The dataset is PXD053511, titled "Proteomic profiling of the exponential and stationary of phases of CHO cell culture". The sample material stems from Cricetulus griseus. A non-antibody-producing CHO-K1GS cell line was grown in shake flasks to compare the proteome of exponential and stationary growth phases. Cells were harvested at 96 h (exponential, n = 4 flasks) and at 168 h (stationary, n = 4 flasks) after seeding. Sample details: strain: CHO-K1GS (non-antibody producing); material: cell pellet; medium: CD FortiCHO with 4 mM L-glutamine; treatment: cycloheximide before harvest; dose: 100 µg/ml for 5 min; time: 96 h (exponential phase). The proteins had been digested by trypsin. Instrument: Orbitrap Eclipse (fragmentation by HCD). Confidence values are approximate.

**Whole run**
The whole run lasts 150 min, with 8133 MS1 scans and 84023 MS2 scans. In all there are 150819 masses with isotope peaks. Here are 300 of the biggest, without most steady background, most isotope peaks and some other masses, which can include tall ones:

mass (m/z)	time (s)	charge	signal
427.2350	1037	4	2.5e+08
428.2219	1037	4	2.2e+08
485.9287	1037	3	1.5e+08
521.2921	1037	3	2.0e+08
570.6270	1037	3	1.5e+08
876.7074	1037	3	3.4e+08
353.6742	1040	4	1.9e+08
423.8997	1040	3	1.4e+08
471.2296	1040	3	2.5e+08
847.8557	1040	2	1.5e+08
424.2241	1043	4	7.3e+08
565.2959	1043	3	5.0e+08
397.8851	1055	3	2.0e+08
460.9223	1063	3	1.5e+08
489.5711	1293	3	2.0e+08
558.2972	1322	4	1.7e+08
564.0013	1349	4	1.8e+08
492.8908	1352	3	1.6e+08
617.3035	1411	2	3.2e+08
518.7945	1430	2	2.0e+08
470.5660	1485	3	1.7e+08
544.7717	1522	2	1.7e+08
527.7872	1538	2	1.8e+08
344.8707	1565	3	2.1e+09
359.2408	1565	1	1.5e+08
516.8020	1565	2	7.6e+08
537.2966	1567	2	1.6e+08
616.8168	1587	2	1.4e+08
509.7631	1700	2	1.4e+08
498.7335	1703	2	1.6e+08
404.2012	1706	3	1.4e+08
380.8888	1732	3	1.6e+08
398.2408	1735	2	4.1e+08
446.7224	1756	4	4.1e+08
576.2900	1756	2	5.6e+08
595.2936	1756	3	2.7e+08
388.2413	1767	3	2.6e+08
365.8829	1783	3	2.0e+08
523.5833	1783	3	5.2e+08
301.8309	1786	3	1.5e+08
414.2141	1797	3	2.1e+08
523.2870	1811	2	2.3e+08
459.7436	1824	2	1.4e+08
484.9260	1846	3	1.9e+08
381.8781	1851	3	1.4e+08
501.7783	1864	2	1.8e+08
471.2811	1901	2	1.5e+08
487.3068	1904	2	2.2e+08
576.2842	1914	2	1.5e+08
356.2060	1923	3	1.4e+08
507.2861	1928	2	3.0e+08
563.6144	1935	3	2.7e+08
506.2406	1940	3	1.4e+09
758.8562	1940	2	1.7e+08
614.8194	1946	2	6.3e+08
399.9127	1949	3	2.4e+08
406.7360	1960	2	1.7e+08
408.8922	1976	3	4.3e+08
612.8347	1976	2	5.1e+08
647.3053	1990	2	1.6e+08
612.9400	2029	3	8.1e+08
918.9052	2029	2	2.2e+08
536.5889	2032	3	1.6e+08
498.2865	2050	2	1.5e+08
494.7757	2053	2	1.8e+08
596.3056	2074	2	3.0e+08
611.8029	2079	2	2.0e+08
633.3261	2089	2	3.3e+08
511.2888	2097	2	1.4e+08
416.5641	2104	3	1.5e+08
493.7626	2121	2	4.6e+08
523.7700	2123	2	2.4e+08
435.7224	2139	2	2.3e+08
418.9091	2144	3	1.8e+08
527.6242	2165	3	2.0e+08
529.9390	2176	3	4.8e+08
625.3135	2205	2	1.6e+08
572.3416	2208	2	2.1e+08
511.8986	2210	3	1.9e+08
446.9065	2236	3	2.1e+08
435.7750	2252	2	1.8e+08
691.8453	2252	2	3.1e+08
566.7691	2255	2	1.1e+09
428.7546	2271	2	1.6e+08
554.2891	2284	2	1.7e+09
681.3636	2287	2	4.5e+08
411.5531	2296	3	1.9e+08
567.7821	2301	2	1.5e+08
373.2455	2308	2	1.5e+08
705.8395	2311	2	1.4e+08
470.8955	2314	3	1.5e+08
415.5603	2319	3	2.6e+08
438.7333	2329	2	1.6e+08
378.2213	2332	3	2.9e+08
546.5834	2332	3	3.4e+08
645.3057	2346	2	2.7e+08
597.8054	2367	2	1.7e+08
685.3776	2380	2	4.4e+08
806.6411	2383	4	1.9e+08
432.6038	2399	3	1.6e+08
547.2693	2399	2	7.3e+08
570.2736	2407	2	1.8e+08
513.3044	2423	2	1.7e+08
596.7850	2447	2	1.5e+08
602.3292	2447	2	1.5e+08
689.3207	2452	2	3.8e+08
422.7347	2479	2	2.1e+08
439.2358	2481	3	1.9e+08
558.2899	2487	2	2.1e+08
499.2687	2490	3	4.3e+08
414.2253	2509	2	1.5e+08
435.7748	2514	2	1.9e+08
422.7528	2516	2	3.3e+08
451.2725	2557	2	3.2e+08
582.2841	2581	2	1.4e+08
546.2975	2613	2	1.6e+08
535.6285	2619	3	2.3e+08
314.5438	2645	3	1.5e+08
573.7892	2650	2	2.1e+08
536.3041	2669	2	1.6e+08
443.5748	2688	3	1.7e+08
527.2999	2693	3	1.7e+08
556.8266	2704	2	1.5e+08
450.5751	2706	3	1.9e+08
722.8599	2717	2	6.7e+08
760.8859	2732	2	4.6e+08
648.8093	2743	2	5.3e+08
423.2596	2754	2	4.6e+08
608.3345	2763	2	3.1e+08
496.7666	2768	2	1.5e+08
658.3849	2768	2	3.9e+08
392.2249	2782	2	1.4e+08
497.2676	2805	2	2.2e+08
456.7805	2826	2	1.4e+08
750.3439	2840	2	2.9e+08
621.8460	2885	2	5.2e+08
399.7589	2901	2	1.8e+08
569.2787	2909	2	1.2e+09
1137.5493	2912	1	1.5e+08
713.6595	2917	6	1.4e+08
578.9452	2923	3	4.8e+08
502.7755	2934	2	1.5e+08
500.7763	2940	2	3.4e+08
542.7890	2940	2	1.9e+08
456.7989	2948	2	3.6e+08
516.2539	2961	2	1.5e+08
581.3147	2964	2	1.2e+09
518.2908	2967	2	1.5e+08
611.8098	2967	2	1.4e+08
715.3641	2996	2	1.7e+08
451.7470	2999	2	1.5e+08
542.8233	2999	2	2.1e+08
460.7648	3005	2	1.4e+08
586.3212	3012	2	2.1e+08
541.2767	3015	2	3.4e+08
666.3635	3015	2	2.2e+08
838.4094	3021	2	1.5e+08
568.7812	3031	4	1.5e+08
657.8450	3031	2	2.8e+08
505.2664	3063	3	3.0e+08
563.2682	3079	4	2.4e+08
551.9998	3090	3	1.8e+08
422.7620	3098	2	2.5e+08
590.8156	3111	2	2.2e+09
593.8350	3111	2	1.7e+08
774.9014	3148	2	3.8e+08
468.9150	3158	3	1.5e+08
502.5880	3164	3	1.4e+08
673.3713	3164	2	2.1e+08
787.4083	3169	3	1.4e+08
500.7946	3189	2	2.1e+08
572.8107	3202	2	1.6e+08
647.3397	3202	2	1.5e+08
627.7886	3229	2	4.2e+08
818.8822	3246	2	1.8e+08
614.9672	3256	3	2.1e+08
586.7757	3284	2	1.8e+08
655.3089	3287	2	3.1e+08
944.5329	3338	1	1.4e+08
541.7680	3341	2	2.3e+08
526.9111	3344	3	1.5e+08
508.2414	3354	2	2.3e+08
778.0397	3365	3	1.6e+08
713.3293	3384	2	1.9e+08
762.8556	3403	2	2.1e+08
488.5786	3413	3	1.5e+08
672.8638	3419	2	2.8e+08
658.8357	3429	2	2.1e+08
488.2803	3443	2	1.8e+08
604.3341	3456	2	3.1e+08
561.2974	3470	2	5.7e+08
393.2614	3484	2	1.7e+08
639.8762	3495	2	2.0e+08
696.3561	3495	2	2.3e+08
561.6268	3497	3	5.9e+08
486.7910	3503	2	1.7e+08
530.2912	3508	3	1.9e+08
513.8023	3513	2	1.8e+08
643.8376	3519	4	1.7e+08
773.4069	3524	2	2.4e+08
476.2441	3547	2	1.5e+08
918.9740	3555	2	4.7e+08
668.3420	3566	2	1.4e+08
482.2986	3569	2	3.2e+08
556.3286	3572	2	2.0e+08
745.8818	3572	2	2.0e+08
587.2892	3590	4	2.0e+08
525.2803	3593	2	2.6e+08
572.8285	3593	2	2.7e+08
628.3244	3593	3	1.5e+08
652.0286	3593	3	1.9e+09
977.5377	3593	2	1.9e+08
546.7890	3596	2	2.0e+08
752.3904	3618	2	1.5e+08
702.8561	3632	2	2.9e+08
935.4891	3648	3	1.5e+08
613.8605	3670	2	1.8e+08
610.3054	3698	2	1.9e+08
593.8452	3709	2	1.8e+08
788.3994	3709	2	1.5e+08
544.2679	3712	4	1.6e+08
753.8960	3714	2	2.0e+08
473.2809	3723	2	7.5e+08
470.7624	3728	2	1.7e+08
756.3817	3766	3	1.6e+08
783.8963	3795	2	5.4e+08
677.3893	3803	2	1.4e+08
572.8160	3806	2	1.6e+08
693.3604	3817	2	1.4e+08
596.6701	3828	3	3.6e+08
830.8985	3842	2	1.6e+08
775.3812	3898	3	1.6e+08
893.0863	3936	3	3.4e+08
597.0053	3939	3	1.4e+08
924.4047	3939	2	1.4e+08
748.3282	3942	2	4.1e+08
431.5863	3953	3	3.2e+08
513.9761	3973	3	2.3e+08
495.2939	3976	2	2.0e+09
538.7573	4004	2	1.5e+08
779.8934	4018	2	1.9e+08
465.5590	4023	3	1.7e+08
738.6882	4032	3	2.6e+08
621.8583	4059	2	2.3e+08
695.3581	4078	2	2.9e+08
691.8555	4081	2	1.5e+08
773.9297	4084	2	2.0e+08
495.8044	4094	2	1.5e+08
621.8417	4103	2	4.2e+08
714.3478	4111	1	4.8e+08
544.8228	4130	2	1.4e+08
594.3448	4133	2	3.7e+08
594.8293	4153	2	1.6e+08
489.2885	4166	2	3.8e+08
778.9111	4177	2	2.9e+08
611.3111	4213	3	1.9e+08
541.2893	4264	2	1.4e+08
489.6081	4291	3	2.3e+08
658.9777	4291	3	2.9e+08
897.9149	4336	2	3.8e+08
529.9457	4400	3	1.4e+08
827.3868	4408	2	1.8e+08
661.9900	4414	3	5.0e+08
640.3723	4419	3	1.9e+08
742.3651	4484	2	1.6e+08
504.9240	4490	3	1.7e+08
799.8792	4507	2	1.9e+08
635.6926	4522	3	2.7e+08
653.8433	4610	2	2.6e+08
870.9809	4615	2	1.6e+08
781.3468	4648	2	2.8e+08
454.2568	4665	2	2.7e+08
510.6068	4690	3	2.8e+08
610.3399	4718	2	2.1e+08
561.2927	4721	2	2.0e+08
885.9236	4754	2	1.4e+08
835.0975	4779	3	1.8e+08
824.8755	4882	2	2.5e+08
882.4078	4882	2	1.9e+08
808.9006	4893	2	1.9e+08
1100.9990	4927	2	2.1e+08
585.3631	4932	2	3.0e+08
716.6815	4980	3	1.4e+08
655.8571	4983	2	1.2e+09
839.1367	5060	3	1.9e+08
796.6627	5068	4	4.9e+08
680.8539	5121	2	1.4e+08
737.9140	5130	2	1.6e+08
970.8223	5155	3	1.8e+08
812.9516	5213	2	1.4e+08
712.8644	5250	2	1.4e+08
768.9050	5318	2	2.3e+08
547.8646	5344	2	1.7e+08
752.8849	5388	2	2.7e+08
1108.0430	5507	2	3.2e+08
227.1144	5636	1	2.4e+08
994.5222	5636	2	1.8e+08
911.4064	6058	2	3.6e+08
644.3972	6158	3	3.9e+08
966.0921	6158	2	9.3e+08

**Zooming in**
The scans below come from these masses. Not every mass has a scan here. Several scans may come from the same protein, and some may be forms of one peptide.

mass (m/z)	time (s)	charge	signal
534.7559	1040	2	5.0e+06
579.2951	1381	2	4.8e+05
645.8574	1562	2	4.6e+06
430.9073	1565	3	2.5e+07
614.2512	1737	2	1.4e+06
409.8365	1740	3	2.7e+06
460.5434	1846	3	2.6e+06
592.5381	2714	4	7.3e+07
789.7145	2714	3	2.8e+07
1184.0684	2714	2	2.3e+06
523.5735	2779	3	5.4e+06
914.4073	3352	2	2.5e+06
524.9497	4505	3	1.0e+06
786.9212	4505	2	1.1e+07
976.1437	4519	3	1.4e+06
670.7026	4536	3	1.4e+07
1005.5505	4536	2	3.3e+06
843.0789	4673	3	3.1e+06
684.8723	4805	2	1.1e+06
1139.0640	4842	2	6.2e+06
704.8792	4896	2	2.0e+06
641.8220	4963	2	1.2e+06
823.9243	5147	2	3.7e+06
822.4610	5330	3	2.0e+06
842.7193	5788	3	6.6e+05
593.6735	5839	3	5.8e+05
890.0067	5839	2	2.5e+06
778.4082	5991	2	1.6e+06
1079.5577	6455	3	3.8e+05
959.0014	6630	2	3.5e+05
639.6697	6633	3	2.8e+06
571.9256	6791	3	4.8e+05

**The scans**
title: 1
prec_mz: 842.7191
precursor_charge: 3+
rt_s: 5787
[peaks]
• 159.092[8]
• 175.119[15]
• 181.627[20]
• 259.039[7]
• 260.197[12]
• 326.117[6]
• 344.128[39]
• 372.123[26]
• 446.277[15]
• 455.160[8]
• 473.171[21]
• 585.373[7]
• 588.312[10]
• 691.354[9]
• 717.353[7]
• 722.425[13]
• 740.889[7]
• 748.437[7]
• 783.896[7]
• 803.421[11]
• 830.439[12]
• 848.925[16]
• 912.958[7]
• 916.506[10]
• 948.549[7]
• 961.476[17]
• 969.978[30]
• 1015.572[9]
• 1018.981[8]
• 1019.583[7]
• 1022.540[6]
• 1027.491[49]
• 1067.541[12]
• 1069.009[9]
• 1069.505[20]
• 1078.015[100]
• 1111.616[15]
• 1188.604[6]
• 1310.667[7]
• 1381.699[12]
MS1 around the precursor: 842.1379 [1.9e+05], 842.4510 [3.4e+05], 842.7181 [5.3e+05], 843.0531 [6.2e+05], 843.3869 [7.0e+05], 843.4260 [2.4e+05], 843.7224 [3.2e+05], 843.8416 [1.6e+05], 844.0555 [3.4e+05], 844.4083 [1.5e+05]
Explained peaks:
260.20 → y2
446.28 → y3
722.43 → y5
1067.54 → y8
1310.67 → y10
1381.70 → y11
691.35 → y11 2+
740.89 → y12 2+
848.93 → y14 2+
912.96 → y15 2+
969.98 → y16 2+
1027.49 → y17 2+
1078.02 → y18 2+
259.04 → b2
372.12 → b3
473.17 → b4
1018.98 → y17-NH3 2+
1069.01 → y18-H2O 2+
1069.51 → y18-NH3 2+
455.16 → b4-H2O
344.13 → a3
159.09 → imm(W)
Rank 1: C(pyrocam)DITDNQSEVADKTEDYLWLK
Probability: 0.75
Next best: other, probability 0.25

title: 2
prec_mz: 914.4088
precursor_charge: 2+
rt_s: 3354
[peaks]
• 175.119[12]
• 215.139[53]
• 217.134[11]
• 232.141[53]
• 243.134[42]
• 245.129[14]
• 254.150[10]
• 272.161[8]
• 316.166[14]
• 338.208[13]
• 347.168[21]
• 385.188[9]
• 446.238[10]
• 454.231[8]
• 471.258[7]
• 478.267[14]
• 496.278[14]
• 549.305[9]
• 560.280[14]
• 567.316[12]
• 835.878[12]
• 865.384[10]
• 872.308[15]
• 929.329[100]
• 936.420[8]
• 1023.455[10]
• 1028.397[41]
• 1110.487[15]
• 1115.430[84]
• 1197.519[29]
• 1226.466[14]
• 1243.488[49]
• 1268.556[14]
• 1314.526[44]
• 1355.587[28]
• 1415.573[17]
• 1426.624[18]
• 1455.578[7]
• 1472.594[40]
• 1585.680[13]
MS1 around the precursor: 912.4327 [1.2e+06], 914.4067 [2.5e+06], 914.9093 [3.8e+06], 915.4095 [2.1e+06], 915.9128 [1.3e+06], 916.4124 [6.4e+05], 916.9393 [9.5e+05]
Explained peaks: nothing assigned
Rank 1: unassigned

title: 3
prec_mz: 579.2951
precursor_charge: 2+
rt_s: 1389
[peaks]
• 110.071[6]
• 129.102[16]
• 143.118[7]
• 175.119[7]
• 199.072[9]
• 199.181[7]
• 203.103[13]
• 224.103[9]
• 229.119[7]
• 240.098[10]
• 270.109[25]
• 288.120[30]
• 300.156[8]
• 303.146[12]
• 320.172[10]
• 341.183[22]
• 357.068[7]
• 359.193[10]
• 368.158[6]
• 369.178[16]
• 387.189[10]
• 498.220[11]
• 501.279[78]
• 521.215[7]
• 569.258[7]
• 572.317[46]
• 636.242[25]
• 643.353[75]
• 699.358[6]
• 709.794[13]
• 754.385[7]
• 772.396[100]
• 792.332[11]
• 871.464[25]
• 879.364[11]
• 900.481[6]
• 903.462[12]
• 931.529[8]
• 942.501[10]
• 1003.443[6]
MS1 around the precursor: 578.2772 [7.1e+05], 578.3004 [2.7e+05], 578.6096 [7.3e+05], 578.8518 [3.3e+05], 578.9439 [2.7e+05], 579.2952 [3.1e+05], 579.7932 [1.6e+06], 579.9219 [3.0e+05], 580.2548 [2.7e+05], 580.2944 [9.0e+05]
Explained peaks:
203.10 → y2
900.48 → y9
240.10 → b2-H2O
368.16 → b4-H2O
Rank 1: EQAGAQLEKPS
Probability: 0.60
Next best: other, probability 0.40
Likely interfering peptide: ESAVEAAPATGR/2 at m/z 579.79, with y1 175.12, b3 288.12, b4 387.19, y5 501.28, y6 572.32, y7 643.35, y8 772.40, y9 871.46, y10 942.50

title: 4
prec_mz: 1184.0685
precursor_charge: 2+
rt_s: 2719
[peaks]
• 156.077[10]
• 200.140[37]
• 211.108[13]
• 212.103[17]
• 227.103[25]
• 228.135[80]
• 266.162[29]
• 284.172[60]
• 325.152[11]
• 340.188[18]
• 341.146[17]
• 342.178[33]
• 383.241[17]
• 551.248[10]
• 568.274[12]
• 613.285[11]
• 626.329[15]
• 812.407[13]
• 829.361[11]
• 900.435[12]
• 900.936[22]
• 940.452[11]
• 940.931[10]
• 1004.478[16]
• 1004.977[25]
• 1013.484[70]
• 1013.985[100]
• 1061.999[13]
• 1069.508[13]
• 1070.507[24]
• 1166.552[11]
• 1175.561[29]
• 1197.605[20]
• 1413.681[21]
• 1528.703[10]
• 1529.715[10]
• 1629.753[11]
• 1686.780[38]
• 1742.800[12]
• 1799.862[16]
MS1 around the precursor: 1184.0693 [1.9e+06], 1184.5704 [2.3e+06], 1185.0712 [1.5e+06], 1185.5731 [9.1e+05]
Explained peaks:
284.17 → y2
383.24 → y3
626.33 → y5
812.41 → y6
1069.51 → y8
1197.61 → y9
1413.68 → y11
1528.70 → y12
1629.75 → y13
1686.78 → y14
1799.86 → y15
900.44 → y15 2+
1013.48 → y17 2+
1070.51 → y18 2+
228.14 → b2
342.18 → b3
568.27 → b5
266.16 → y2-H2O
1004.48 → y17-H2O 2+
1004.98 → y17-NH3 2+
1062.00 → y18-NH3 2+
211.11 → b2-NH3
325.15 → b3-NH3
551.25 → b5-NH3
200.14 → a2
1175.56 → parent-NH3 2+
212.10 → int. NP
227.10 → int. PE
340.19 → int. PEL
341.15 → int. NPE
613.29 → int. PELGTD
900.94 → y15 2+ isotope
1013.99 → y17 2+ isotope
1529.72 → y12 isotope
Rank 1: NLNPELGTDTDKEQWNEVHK
Probability: 0.99

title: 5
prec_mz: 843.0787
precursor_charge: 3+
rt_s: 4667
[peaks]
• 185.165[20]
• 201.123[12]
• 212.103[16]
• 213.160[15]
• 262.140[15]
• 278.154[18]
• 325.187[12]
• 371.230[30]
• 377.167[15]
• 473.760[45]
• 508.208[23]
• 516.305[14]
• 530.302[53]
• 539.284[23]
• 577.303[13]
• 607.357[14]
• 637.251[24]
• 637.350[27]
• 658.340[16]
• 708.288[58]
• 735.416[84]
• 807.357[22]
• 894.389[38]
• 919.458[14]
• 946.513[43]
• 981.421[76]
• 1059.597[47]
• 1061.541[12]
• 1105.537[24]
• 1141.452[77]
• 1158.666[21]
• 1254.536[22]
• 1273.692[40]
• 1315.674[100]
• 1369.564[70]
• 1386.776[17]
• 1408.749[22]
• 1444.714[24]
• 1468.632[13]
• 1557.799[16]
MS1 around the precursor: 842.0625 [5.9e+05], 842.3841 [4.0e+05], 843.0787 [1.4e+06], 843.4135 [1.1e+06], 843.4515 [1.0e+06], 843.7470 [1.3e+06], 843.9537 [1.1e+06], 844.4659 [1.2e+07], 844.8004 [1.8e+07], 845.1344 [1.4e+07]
Explained peaks:
262.14 → y2
377.17 → y3
508.21 → y4
637.25 → y5
708.29 → y6
807.36 → y7
894.39 → y8
981.42 → y9
1141.45 → y10
1254.54 → y11
1369.56 → y12
1468.63 → y13
213.16 → b2
607.36 → b6
735.42 → b7
946.51 → b9
473.76 → b9 2+
1059.60 → b10
530.30 → b10 2+
1158.67 → b11
1273.69 → b12
637.35 → b12 2+
1386.78 → b13
185.17 → a2
212.10 → int. PN
325.19 → int. PNL
539.28 → int. PNLVD
Rank 1: IVSGHLQPNLVDLC(cam)SSVAEMDDK
Probability: 0.99
Likely interfering peptide: KLEPIWNEVGLEMK/2 at m/z 843.45, with y2 278.15, b3 371.23, y5 577.30, y8 919.46, y9 1105.54, y11 1315.67, b12 1408.75, y12 1444.71, y13 1557.80

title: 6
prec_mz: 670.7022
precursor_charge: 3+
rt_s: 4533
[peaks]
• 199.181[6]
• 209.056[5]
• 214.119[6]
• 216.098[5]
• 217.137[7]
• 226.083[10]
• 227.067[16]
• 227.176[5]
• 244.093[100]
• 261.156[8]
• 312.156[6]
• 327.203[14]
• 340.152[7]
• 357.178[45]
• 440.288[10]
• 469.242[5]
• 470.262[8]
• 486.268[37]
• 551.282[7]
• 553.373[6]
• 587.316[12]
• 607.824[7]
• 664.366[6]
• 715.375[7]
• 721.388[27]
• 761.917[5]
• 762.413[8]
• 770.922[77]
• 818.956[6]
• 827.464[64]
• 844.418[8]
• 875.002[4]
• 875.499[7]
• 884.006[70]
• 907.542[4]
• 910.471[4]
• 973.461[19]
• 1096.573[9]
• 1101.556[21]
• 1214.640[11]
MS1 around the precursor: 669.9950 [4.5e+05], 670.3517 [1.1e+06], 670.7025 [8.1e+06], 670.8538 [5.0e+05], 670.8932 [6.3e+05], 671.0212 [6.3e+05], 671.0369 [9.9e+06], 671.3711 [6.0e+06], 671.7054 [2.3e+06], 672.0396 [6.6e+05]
Explained peaks:
261.16 → y2
486.27 → y4
587.32 → y5
715.38 → y6
844.42 → y7
973.46 → y8
1101.56 → y9
551.28 → y9 2+
1214.64 → y10
607.82 → y10 2+
664.37 → y11 2+
721.39 → y12 2+
770.92 → y13 2+
827.46 → y14 2+
884.01 → y15 2+
244.09 → b2
357.18 → b3
470.26 → b4
469.24 → y4-NH3
761.92 → y13-H2O 2+
762.41 → y13-NH3 2+
818.96 → y14-NH3 2+
875.00 → y15-H2O 2+
875.50 → y15-NH3 2+
226.08 → b2-H2O
227.07 → b2-NH3
340.15 → b3-NH3
216.10 → a2
199.18 → int. LI-CO
214.12 → int. VN
227.18 → int. LI
327.20 → int. IVN
440.29 → int. LIVN
Rank 1: DQLIVNLLKEEQTPQNK
Probability: 0.99

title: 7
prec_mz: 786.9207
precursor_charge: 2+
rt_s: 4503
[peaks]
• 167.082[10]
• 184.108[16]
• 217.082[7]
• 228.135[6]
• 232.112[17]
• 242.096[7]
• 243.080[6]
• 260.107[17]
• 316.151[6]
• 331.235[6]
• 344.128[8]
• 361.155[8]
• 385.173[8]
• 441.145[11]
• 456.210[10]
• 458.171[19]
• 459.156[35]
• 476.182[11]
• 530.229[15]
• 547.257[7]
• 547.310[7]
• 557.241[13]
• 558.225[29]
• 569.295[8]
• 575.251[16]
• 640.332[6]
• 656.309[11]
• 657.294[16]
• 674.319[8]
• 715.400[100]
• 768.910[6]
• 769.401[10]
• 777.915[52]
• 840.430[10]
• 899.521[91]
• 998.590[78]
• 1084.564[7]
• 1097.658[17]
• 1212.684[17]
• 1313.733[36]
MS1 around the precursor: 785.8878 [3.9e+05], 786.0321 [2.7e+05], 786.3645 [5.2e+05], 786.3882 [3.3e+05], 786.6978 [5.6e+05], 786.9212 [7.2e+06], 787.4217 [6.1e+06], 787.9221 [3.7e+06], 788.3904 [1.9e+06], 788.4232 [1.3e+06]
Explained peaks:
331.24 → y3
547.31 → y5
715.40 → y7
899.52 → y9
998.59 → y10
1097.66 → y11
1212.68 → y12
1313.73 → y13
260.11 → b2
361.16 → b3
476.18 → b4
575.25 → b5
674.32 → b6
242.10 → b2-H2O
243.08 → b2-NH3
344.13 → b3-NH3
458.17 → b4-H2O
459.16 → b4-NH3
557.24 → b5-H2O
558.23 → b5-NH3
656.31 → b6-H2O
657.29 → b6-NH3
840.43 → b8-H2O
232.11 → a2
547.26 → a5
777.92 → parent-H2O 2+
217.08 → int. TD
316.15 → int. TDV
385.17 → int. PATD
456.21 → int. PATDA
569.30 → int. PATDAL
Rank 1: QMTDVVLAPATDALK
Probability: 0.99

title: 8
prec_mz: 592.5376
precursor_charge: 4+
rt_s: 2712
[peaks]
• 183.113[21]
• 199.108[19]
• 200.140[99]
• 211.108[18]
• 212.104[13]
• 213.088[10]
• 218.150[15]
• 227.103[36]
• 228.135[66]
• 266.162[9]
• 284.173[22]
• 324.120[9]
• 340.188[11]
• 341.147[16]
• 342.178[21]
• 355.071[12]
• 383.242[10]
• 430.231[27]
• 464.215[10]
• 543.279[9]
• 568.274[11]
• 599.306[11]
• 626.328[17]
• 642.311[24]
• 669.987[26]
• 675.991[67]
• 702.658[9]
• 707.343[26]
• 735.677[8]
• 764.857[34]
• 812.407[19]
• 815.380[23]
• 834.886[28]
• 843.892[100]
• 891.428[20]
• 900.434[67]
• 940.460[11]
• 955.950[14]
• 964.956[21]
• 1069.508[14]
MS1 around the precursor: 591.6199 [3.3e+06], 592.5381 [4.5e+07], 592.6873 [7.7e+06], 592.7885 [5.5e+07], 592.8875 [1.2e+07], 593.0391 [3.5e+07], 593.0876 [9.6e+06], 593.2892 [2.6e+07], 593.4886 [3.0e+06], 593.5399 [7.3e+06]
Same neutral mass as scan 4, at another charge and at about the same time. Shared peaks include scan 4's b3, b5, y2, y3, y5, y6, y8 and y15 2+.
Explained peaks:
284.17 → y2
383.24 → y3
626.33 → y5
812.41 → y6
940.46 → y7
1069.51 → y8
599.31 → y9 2+
707.34 → y11 2+
764.86 → y12 2+
815.38 → y13 2+
843.89 → y14 2+
900.43 → y15 2+
964.96 → y16 2+
675.99 → y17 3+
228.14 → b2
342.18 → b3
568.27 → b5
266.16 → y2-H2O
834.89 → y14-H2O 2+
891.43 → y15-H2O 2+
955.95 → y16-H2O 2+
211.11 → b2-NH3
200.14 → a2
199.11 → int. PE-CO
212.10 → int. NP
227.10 → int. PE
340.19 → int. PEL
341.15 → int. NPE
Rank 1: NLNPELGTDTDKEQWNEVHK
Probability: 0.99

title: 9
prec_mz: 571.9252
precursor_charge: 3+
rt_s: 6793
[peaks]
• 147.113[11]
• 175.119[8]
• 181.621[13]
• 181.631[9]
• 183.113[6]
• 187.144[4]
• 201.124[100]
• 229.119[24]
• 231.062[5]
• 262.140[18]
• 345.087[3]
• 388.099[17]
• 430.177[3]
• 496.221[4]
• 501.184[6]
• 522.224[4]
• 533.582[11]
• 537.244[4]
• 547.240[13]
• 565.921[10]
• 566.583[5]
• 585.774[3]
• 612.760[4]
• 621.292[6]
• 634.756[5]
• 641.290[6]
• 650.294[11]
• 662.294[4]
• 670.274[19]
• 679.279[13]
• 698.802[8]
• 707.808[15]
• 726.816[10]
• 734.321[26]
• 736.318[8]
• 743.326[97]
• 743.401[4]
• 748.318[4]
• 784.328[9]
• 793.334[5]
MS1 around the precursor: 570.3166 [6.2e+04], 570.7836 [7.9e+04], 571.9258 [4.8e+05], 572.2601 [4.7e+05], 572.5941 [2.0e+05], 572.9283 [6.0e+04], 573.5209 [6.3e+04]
Explained peaks:
147.11 → y1
262.14 → y2
522.22 → y4
621.29 → y5
736.32 → y6
650.29 → y11 2+
707.81 → y12 2+
743.33 → y13 2+
533.58 → y14 3+
229.12 → b2
641.29 → y11-H2O 2+
698.80 → y12-H2O 2+
734.32 → y13-H2O 2+
201.12 → a2
565.92 → parent-H2O 3+
Rank 1: DLADELALVDVMEDK and a calcium ion in place of two protons (+37.947 Da), position not fixed by the fragments
Probability: 0.90

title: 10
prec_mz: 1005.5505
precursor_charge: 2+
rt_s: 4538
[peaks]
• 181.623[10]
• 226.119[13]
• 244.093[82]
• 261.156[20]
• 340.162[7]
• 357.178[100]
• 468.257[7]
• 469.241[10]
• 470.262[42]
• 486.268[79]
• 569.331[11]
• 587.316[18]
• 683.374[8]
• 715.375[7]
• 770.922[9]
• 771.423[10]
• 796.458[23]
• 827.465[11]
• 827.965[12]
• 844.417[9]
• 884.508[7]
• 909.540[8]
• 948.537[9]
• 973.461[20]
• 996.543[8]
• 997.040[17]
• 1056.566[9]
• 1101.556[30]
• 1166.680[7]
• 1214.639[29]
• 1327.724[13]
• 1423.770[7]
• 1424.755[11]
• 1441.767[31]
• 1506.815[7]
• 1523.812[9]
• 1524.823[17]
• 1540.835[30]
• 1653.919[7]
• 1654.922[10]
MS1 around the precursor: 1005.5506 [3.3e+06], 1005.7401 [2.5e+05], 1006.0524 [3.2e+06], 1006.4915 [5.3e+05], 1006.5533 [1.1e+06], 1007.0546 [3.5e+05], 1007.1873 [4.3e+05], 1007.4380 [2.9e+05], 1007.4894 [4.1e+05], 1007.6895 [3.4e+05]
The same neutral mass as scan 6, in a different charge state and at about the same time. Shared peaks include scan 6's y5, y6, y7, y8, y9, y10, y13 2+ and y14 2+.
Explained peaks:
261.16 → y2
486.27 → y4
587.32 → y5
715.38 → y6
844.42 → y7
973.46 → y8
1101.56 → y9
1214.64 → y10
1327.72 → y11
1441.77 → y12
1540.84 → y13
770.92 → y13 2+
1653.92 → y14
827.47 → y14 2+
244.09 → b2
357.18 → b3
470.26 → b4
569.33 → b5
683.37 → b6
796.46 → b7
909.54 → b8
1166.68 → b10
1423.77 → b12
1524.82 → b13
468.26 → y4-H2O
469.24 → y4-NH3
1523.81 → y13-NH3
1506.82 → b13-H2O
996.54 → parent-H2O 2+
997.04 → parent-NH3 2+
226.12 → int. PQ
340.16 → int. PQN
771.42 → y13 2+ isotope
827.97 → y14 2+ isotope
1654.92 → y14 isotope
Rank 1: DQLIVNLLKEEQTPQNK
Probability: 0.99

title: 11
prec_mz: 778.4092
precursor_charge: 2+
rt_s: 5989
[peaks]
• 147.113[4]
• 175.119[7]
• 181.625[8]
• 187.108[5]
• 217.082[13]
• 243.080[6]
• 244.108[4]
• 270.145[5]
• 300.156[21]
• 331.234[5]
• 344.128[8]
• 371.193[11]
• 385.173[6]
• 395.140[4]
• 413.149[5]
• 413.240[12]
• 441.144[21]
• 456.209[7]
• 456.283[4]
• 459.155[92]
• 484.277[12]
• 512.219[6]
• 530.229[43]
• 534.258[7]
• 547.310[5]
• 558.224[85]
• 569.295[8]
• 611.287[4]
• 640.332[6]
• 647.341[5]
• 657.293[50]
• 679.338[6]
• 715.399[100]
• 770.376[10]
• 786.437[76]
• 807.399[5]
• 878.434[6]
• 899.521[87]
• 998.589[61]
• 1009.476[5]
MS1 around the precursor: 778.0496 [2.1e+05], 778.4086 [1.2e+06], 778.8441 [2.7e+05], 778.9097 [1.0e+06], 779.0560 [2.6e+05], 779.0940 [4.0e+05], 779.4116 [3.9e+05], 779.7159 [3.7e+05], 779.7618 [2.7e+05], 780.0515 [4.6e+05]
Relative to scan 7, this peptide measures about 17.02 Da lighter. Recurring here: scan 7's y3, y5, y7, y9 and y10. Moved by the same mass: that scan's b2 to 243.08, b3 to 344.13, b4 to 459.16, b5 to 558.22, b6 to 657.29.
Explained peaks:
147.11 → y1
331.23 → y3
547.31 → y5
715.40 → y7
786.44 → y8
899.52 → y9
998.59 → y10
243.08 → b2
344.13 → b3
459.16 → b4
558.22 → b5
657.29 → b6
770.38 → b7
441.14 → b4-H2O
530.23 → a5
217.08 → int. TD
270.15 → int. PAT
300.16 → int. DAL
385.17 → int. PATD
456.21 → int. PATDA
569.30 → int. PATDAL
Rank 1: (pyro)-QMTDVVLAPATDALK
Probability: 0.99
Likely interfering peptide: GWETDGPPAVLSIMAQSTSTQR/3 at m/z 778.05, with y1 175.12, b2 244.11, y6 679.34, y7 807.40, y8 878.43, y9 1009.48

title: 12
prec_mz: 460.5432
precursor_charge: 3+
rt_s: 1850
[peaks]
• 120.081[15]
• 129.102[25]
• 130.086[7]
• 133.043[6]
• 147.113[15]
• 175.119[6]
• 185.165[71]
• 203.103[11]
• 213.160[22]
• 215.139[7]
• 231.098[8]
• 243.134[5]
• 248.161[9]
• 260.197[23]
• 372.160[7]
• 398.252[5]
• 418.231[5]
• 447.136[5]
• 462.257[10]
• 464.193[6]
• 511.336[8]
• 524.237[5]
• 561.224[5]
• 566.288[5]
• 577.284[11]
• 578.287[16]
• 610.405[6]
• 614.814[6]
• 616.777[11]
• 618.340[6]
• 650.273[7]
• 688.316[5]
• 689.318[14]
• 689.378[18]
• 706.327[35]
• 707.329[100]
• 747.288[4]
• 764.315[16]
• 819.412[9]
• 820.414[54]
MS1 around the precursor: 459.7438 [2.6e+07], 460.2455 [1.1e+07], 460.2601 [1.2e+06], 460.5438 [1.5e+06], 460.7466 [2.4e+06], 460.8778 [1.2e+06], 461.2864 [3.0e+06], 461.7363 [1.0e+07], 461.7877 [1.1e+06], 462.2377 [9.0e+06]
Explained peaks: nothing assigned
Rank 1: no confident match

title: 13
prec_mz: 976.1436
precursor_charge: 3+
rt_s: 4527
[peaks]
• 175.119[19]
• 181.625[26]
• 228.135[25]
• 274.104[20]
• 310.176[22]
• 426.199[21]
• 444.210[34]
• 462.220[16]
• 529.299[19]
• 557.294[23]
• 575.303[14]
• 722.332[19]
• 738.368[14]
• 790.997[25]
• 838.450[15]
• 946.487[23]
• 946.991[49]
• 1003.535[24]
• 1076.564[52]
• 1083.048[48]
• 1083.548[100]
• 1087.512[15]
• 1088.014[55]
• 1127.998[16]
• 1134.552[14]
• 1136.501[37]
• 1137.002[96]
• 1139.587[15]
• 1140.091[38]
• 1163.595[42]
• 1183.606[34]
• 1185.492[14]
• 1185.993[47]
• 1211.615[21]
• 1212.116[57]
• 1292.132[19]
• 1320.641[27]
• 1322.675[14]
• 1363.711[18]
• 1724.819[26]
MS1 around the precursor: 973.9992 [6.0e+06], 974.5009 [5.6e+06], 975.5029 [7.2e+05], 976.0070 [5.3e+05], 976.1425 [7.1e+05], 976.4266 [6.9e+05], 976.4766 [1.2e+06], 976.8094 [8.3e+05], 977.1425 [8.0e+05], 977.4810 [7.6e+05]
Explained peaks:
310.18 → y2
946.49 → y17 2+
1083.05 → y19 2+
1139.59 → y20 2+
1211.62 → y22 2+
1136.50 → b11
946.99 → y17 2+ isotope
1083.55 → y19 2+ isotope
1140.09 → y20 2+ isotope
1212.12 → y22 2+ isotope
Rank 1: VGMGC(cam)GSIC(cam)ITQEVLAC(cam)GRPQATAVYK
Probability: 0.60
Next best: other, probability 0.40

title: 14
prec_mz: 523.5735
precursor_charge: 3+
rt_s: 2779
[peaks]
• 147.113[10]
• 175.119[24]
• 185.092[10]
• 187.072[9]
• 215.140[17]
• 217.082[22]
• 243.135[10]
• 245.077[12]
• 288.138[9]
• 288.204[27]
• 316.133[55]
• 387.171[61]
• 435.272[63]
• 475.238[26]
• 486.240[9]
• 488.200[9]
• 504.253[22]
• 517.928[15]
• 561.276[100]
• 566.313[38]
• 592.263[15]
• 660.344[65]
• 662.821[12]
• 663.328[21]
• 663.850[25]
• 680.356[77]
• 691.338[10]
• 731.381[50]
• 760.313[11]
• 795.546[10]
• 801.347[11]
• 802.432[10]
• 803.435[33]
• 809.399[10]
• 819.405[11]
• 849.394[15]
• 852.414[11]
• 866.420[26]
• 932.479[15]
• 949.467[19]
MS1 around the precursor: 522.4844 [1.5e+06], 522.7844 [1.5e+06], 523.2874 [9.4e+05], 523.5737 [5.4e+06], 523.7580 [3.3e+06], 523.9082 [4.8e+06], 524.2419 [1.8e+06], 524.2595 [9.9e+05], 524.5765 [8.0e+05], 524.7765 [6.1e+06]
Explained peaks:
175.12 → y1
288.20 → y2
435.27 → y3
566.31 → y4
680.36 → y5
809.40 → y6
866.42 → y7
662.82 → y11 2+
245.08 → b2
488.20 → b4
760.31 → b7
663.33 → y5-NH3
849.39 → y7-NH3
217.08 → a2
Rank 1: DEKDSQGENMFLR
Probability: 0.99

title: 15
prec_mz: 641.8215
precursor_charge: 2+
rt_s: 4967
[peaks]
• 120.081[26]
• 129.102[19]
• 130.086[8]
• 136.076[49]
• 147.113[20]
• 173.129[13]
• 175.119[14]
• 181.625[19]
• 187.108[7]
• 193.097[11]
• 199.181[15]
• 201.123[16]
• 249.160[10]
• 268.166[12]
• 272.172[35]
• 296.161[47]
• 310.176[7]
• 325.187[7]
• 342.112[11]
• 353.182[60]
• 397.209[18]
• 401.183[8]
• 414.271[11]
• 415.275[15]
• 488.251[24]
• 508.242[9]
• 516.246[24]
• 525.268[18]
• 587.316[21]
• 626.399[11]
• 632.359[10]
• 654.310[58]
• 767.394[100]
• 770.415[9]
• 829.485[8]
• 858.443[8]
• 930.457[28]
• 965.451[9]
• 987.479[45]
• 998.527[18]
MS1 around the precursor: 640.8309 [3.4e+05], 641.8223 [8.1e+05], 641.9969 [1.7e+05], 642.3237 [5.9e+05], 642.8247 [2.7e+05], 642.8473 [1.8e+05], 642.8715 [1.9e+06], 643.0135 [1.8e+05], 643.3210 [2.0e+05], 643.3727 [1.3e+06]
Explained peaks:
147.11 → y1
310.18 → y2
397.21 → y3
525.27 → y4
654.31 → y5
767.39 → y6
930.46 → y7
987.48 → y8
296.16 → b3
353.18 → b4
516.25 → b5
129.10 → y1-H2O
130.09 → y1-NH3
508.24 → y4-NH3
268.17 → a3
325.19 → a4
488.25 → a5
136.08 → imm(Y)
Rank 1: (pyro)-QALGYLEQSYK
Probability: 0.99

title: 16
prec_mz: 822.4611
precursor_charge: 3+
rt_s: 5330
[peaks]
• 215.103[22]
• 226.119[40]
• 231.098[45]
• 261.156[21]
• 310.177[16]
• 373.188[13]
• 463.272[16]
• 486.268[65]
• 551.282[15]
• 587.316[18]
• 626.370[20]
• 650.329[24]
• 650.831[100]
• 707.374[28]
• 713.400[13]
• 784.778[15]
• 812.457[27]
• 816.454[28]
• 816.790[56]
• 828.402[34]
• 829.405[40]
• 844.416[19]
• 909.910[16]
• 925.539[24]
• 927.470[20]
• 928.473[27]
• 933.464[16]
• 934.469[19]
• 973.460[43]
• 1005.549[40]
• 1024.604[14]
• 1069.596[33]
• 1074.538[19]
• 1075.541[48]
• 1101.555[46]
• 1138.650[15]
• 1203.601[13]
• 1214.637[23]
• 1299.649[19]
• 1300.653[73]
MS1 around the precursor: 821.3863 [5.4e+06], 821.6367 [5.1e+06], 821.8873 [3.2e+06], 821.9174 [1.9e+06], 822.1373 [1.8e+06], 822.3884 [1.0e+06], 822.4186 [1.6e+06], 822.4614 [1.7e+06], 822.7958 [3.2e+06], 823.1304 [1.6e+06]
Relative to scan 10, the neutral mass is about 455.28 Da heavier. The peaks in common include that scan's y2, y4, y5, y7, y8, y9 and y10. Shifted by that mass: that scan's b3 to 812.46 (b7 here), b4 to 925.54 (b8 here), b5 to 1024.60 (b9 here), b6 to 1138.65 (b10 here).
Explained peaks:
261.16 → y2
486.27 → y4
587.32 → y5
844.42 → y7
973.46 → y8
1101.56 → y9
551.28 → y9 2+
1214.64 → y10
1005.55 → y17 2+
1069.60 → y18 2+
713.40 → y18 3+
784.78 → y20 3+
215.10 → b2
812.46 → b7
925.54 → b8
463.27 → b8 2+
1024.60 → b9
1138.65 → b10
626.37 → b11 2+
310.18 → b3-H2O
816.45 → parent-H2O 3+
816.79 → parent-NH3 3+
226.12 → int. PQ
Rank 1: (ac)-ATLKDQLIVNLLKEEQTPQNK
Probability: 0.99
Likely interfering peptide: TELPQFVSYFQQR/2 at m/z 821.92, with b2 231.10, y6 828.40, y7 927.47, y8 1074.54, y10 1299.65

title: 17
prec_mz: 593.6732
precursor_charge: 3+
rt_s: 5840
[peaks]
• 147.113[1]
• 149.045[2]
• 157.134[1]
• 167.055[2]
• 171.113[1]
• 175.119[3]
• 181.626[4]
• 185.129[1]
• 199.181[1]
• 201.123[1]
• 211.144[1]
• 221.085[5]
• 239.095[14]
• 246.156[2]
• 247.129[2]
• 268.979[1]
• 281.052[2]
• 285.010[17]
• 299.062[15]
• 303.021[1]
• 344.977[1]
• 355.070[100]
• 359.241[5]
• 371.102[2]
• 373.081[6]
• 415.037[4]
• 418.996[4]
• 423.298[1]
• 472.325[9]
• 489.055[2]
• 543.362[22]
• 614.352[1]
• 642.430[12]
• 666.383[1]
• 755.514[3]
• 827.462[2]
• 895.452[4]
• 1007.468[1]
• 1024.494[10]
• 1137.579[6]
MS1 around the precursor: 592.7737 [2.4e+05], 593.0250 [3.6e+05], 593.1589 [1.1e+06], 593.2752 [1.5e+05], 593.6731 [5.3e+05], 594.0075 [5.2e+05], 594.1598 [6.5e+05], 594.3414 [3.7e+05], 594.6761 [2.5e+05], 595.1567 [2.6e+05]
Explained peaks:
175.12 → y1
246.16 → y2
359.24 → y3
472.33 → y4
543.36 → y5
642.43 → y6
755.51 → y7
211.14 → b2
423.30 → b4
666.38 → b6
895.45 → b8
1024.49 → b9
1137.58 → b10
1007.47 → b9-NH3
Rank 1: LPIVNENDELVAIIAR
Probability: 0.95

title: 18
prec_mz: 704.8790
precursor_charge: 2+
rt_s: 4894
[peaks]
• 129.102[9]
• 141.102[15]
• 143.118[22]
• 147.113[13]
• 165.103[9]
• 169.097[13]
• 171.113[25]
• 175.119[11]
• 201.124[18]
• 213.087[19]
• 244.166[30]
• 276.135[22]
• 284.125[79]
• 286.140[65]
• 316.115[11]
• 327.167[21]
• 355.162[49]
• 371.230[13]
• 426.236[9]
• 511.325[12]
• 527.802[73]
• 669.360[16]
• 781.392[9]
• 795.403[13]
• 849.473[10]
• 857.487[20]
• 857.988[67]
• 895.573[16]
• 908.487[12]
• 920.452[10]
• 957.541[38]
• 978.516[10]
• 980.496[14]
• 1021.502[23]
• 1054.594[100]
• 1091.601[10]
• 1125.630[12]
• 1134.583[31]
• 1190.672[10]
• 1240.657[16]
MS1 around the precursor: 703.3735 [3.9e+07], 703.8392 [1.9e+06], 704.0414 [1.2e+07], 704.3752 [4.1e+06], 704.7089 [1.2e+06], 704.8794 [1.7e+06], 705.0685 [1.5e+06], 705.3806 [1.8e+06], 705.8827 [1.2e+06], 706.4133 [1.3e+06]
Explained peaks:
147.11 → y1
957.54 → y8
1054.59 → y9
527.80 → y9 2+
1125.63 → y10
1240.66 → y11
669.36 → y12 2+
169.10 → b2
284.13 → b3
355.16 → b4
129.10 → y1-H2O
141.10 → a2
327.17 → a4
213.09 → int. PD
Rank 1: APDAPPWTELAIK
Probability: 0.99

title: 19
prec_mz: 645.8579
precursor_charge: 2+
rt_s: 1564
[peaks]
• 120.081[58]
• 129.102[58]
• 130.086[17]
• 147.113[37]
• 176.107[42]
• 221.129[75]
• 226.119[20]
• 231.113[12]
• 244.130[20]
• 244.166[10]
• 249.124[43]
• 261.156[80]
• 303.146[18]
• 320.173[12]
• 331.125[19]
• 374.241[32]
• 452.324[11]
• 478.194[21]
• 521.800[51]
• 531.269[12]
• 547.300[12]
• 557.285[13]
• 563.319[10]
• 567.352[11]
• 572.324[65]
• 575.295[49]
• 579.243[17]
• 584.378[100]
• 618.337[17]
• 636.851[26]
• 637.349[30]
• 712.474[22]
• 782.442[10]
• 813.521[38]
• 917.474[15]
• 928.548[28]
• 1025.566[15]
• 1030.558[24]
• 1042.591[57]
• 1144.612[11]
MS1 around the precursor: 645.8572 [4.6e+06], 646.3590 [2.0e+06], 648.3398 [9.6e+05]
Explained peaks:
147.11 → y1
261.16 → y2
374.24 → y3
584.38 → y5
712.47 → y6
813.52 → y7
928.55 → y8
1042.59 → y9
521.80 → y9 2+
572.32 → y10 2+
249.12 → b2
478.19 → b4
579.24 → b5
917.47 → b8
1030.56 → b9
1144.61 → b10
129.10 → y1-H2O
130.09 → y1-NH3
244.13 → y2-NH3
567.35 → y5-NH3
1025.57 → y9-NH3
563.32 → y10-H2O 2+
231.11 → b2-H2O
221.13 → a2
636.85 → parent-H2O 2+
637.35 → parent-NH3 2+
331.13 → int. TND
452.32 → int. KPII
120.08 → imm(F)
Rank 1: FTNDTKPIINK
Probability: 0.99

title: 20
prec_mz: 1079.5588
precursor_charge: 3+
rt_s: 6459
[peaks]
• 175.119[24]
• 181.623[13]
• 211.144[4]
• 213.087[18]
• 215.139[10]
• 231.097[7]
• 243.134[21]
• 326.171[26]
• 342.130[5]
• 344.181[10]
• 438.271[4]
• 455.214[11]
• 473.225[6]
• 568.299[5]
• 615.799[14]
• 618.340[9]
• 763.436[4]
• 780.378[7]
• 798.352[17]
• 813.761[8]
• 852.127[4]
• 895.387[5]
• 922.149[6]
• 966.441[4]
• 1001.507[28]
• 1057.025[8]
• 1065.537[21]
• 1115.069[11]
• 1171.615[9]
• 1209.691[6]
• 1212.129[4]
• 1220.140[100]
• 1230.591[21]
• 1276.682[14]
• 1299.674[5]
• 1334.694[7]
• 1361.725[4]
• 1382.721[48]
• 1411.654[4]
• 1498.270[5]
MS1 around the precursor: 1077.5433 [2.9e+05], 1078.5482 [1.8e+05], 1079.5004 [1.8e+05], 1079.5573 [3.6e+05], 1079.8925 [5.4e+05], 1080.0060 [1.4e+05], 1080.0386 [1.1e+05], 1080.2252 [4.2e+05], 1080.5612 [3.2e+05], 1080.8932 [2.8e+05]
Explained peaks:
175.12 → y1
618.34 → y6
1230.59 → y11
615.80 → y11 2+
1001.51 → y18 2+
1065.54 → y19 2+
1115.07 → y20 2+
1171.62 → y21 2+
1220.14 → y22 2+
1276.68 → y23 2+
1382.72 → y25 2+
243.13 → b2
344.18 → b3
473.23 → b4
1057.03 → y19-NH3 2+
326.17 → b3-H2O
455.21 → b4-H2O
780.38 → b7-H2O
215.14 → a2
211.14 → int. LP
213.09 → int. PD
231.10 → int. ET
342.13 → int. EPD
438.27 → int. PLVQ
Rank 1: LETEPDLPLVQPVFITVDPERDDVAAMAR
Probability: 0.90

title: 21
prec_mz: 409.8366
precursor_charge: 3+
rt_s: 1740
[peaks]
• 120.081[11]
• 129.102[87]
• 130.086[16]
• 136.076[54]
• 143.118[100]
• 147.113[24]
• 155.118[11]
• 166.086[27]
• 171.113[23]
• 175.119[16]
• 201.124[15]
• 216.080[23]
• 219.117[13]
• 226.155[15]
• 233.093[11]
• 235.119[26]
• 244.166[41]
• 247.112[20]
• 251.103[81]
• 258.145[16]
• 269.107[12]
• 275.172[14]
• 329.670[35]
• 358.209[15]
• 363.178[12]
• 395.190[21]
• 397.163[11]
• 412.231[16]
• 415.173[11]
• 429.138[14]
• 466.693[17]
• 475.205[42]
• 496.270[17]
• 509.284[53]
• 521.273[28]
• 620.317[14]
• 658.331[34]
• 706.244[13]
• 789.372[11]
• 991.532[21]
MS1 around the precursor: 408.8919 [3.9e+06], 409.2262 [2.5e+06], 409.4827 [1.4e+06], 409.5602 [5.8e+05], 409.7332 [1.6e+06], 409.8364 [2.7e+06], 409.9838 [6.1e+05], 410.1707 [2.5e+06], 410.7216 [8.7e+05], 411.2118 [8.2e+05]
Explained peaks:
147.11 → y1
244.17 → y2
358.21 → y3
521.27 → y4
658.33 → y5
329.67 → y5 2+
789.37 → y6
395.19 → y6 2+
475.21 → y7 2+
129.10 → y1-H2O
130.09 → y1-NH3
226.16 → y2-H2O
466.69 → y7-NH3 2+
251.10 → a2
269.11 → int. MH
415.17 → int. HYN
429.14 → int. C(cam)MH
136.08 → imm(Y)
Rank 1: DYC(cam)MHYNPK
Probability: 0.99

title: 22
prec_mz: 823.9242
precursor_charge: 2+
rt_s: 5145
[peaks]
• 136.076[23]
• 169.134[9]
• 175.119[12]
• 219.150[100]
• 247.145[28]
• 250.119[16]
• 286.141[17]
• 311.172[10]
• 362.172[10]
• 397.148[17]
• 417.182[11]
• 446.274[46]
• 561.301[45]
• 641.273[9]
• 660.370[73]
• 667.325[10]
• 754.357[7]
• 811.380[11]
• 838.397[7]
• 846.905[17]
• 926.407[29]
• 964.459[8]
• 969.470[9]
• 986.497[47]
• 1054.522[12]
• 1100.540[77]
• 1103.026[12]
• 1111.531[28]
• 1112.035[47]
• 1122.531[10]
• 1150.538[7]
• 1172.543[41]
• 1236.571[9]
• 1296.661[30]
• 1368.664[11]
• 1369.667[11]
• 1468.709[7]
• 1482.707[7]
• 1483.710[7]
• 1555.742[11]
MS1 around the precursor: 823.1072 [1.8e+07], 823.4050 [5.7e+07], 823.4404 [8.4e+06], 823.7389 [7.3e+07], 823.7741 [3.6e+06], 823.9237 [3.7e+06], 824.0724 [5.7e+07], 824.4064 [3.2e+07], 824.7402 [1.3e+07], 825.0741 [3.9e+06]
Explained peaks:
964.46 → y8
1150.54 → y9
1111.53 → b10
1482.71 → b13-H2O
1483.71 → b13-NH3
Rank 1: AVVVQWGPC(cam)NFLEK
Probability: 0.60
Next best: other, probability 0.40
Likely interfering peptide: FVDGLMIHSGDPVNYYVDTAVR/3 at m/z 823.40, with y1 175.12, b2 247.15, b3 362.17, y4 446.27, y5 561.30, y6 660.37, y8 986.50, y9 1100.54, b11 1172.54, y11 1296.66, b13 1368.66, y13 1468.71, y14 1555.74

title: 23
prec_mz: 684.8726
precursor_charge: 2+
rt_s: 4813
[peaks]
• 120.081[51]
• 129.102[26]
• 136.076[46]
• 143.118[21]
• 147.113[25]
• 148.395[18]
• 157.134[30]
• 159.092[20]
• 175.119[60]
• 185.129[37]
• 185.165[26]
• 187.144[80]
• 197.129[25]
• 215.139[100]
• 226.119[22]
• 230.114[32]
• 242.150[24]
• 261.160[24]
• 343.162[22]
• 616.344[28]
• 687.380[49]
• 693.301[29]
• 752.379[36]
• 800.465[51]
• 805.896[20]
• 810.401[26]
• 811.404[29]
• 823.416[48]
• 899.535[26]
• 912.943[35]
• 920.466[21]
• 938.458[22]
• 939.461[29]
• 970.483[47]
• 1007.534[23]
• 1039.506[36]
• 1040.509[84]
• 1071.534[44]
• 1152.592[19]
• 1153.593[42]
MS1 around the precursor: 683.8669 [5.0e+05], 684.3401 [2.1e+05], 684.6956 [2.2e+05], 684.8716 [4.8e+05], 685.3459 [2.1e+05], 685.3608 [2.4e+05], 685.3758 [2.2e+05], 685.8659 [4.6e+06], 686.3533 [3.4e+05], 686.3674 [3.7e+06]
Explained peaks:
175.12 → y1
752.38 → y6
823.42 → y7
970.48 → y8
1071.53 → y9
185.13 → b2
1007.53 → y9-CH4SO
157.13 → a2
120.08 → imm(F)
136.08 → imm(Y)
Rank 1: ALITFAGM(ox)IPYR
Probability: 0.99
Likely interfering peptide: LTDQVMQNPQVLAALQER/3 at m/z 685.36, with b2 215.14, y5 616.34, y6 687.38, y7 800.47, y8 899.54

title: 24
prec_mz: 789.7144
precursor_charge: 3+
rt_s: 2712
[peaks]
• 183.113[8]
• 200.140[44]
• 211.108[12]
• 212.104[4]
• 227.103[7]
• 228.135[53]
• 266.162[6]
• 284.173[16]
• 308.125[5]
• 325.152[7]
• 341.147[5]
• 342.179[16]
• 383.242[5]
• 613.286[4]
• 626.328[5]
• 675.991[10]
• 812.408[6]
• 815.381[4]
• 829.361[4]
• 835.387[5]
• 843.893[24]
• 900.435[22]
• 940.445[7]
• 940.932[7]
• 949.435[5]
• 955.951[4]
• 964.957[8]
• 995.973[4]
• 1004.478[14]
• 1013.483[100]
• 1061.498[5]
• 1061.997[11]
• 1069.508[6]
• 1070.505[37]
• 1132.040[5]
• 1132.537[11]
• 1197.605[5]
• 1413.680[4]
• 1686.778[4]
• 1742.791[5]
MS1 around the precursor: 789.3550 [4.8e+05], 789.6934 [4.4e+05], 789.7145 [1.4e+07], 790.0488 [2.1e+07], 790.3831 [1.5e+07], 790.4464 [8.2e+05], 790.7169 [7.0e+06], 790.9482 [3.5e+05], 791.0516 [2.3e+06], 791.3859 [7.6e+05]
Same neutral mass as scan 8, at another charge and at about the same time. The peaks in common include that scan's y5, y6, y8, y13 2+, y14 2+, y15 2+, y16 2+ and y17 3+.
Explained peaks:
284.17 → y2
383.24 → y3
626.33 → y5
812.41 → y6
1069.51 → y8
1197.61 → y9
1413.68 → y11
815.38 → y13 2+
1686.78 → y14
843.89 → y14 2+
900.44 → y15 2+
964.96 → y16 2+
1013.48 → y17 2+
675.99 → y17 3+
1070.51 → y18 2+
228.14 → b2
342.18 → b3
266.16 → y2-H2O
835.39 → y14-NH3 2+
955.95 → y16-H2O 2+
1004.48 → y17-H2O 2+
1061.50 → y18-H2O 2+
1062.00 → y18-NH3 2+
211.11 → b2-NH3
325.15 → b3-NH3
200.14 → a2
212.10 → int. NP
227.10 → int. PE
341.15 → int. NPE
613.29 → int. PELGTD
Rank 1: NLNPELGTDTDKEQWNEVHK
Probability: 0.99

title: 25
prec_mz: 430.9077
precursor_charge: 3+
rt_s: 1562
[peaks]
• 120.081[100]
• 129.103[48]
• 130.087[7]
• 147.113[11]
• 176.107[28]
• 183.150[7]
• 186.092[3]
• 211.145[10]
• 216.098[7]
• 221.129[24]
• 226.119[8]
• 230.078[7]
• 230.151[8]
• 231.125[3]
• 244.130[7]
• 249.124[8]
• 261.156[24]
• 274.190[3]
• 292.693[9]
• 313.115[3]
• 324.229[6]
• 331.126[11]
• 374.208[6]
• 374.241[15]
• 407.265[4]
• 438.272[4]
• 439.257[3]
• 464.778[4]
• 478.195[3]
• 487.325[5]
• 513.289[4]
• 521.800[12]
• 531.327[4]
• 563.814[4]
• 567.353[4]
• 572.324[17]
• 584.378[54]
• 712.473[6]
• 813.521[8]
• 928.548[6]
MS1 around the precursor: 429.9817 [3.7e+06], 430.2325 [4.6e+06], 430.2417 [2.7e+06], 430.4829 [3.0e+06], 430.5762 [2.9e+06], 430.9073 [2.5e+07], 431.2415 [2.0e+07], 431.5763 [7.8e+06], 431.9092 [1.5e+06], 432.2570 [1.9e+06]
Same neutral mass as scan 19, in a different charge state and at about the same time. Shared peaks include scan 19's y2, y3, y5, y6, y7, y8, y9 2+ and y10 2+.
Explained peaks:
147.11 → y1
261.16 → y2
374.24 → y3
487.33 → y4
584.38 → y5
292.69 → y5 2+
712.47 → y6
813.52 → y7
407.27 → y7 2+
928.55 → y8
464.78 → y8 2+
521.80 → y9 2+
572.32 → y10 2+
249.12 → b2
478.20 → b4
129.10 → y1-H2O
130.09 → y1-NH3
244.13 → y2-NH3
567.35 → y5-NH3
513.29 → y9-NH3 2+
563.81 → y10-NH3 2+
221.13 → a2
183.15 → int. PI-CO
211.15 → int. PI
216.10 → int. TN
230.08 → int. ND
230.15 → int. TK
313.12 → int. TND-H2O
324.23 → int. PII
331.13 → int. TND
438.27 → int. PIIN
120.08 → imm(F)
Rank 1: FTNDTKPIINK
Probability: 0.99

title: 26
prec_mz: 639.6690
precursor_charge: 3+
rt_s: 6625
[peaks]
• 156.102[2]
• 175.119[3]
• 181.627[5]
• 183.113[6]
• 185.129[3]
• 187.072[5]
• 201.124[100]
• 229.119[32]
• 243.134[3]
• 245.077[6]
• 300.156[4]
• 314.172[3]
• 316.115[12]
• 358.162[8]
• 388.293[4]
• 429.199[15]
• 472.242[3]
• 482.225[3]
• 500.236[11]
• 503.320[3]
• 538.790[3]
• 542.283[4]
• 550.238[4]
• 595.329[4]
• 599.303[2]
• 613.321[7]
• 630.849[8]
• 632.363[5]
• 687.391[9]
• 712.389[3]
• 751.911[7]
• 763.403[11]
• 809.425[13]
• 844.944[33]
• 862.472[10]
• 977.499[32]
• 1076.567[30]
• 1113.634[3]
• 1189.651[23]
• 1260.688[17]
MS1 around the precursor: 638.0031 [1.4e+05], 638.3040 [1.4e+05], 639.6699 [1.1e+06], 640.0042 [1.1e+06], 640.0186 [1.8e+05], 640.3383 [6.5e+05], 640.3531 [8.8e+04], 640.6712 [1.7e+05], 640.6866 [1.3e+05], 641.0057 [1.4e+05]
Compared with scan 9, the neutral mass is about 203.23 Da heavier. Recurring here: scan 9's b2. Shifted by that mass, divided by the ion's charge: scan 9's y11 2+ to 751.91 (y13 2+ here), y12 2+ to 809.43 (y14 2+ here), y13 2+ to 844.94 (y15 2+ here).
Explained peaks:
388.29 → y3
503.32 → y4
632.36 → y5
763.40 → y6
862.47 → y7
977.50 → y8
1076.57 → y9
538.79 → y9 2+
1189.65 → y10
595.33 → y10 2+
1260.69 → y11
630.85 → y11 2+
687.39 → y12 2+
751.91 → y13 2+
809.43 → y14 2+
844.94 → y15 2+
229.12 → b2
300.16 → b3
201.12 → a2
185.13 → int. LA
187.07 → int. AD
243.13 → int. EL
245.08 → int. DE
314.17 → int. ELA
316.12 → int. ADE
358.16 → int. DEL
429.20 → int. LADE
Rank 1: DLADELALVDVMEDKLK
Probability: 0.99

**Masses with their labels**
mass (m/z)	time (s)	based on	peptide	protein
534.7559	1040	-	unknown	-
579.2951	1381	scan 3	EQAGAQLEKPS (uncertain)	Nuclease EXOG, mitochondrial (A0A8C2QJ60), if the peptide is right
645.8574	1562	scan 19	FTNDTKPIINK	Nup93
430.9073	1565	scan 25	FTNDTKPIINK	Nup93
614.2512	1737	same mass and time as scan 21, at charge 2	DYC(cam)MHYNPK	Ubiquitin carboxyl-terminal hydrolase 50 (G3H045)
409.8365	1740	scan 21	DYC(cam)MHYNPK	Ubiquitin carboxyl-terminal hydrolase 50 (G3H045)
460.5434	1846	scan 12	unknown	-
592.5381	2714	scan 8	NLNPELGTDTDKEQWNEVHK	L-lactate dehydrogenase (G3I255)
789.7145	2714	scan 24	NLNPELGTDTDKEQWNEVHK	L-lactate dehydrogenase (G3I255)
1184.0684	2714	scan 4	NLNPELGTDTDKEQWNEVHK	L-lactate dehydrogenase (G3I255)
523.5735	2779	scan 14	DEKDSQGENMFLR	Nup93
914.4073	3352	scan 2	unknown	-
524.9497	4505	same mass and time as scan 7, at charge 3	QMTDVVLAPATDALK	Nup93
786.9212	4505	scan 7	QMTDVVLAPATDALK	Nup93
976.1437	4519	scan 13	VGMGC(cam)GSIC(cam)ITQEVLAC(cam)GRPQATAVYK (uncertain)	IMPDH2, if the peptide is right
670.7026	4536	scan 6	DQLIVNLLKEEQTPQNK	L-lactate dehydrogenase (G3I255)
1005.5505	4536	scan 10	DQLIVNLLKEEQTPQNK	L-lactate dehydrogenase (G3I255)
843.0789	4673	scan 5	IVSGHLQPNLVDLC(cam)SSVAEMDDK	Nup93
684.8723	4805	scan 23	ALITFAGM(ox)IPYR	Nup93
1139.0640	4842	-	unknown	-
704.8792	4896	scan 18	APDAPPWTELAIK	Serine/threonine-protein kinase DCLK2 (G3HKH3)
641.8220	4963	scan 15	(pyro)-QALGYLEQSYK	Nup93
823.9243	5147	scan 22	AVVVQWGPC(cam)NFLEK (uncertain)	Ubiquitin carboxyl-terminal hydrolase 50 (G3H045), if the peptide is right
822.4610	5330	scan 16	(ac)-ATLKDQLIVNLLKEEQTPQNK	L-lactate dehydrogenase (G3I255)
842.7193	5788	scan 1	C(pyrocam)DITDNQSEVADKTEDYLWLK (uncertain)	Nup93, if the peptide is right
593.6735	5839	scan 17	LPIVNENDELVAIIAR	IMPDH2
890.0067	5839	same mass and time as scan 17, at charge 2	LPIVNENDELVAIIAR	IMPDH2
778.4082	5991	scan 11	(pyro)-QMTDVVLAPATDALK	Nup93
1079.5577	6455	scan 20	LETEPDLPLVQPVFITVDPERDDVAAMAR	Protein SCO2 homolog, mitochondrial (A0A9J7GS35)
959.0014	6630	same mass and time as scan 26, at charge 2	DLADELALVDVMEDKLK	L-lactate dehydrogenase (G3I255)
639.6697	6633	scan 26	DLADELALVDVMEDKLK	L-lactate dehydrogenase (G3I255)
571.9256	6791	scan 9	DLADELALVDVMEDK + a calcium ion in place of two protons (+37.947 Da) (site open)	L-lactate dehydrogenase (G3I255)

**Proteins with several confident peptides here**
- Scans 4, 6, 8, 9, 10, 16, 24 and 26: 5 peptides of L-lactate dehydrogenase (I79_017480, G3I255). These scans cover residues 31-51, 72-88 and 263-282 of its 382 residues.
- Scans 5, 7, 11, 14, 15, 19, 23 and 25: 6 peptides of Nuclear pore complex protein Nup93 (Nup93, A0A8C2MRW7). These scans cover residues 196-218, 229-243, 257-267, 556-568, 601-611 and 791-802 of its 819 residues. Scan 1 may belong here too.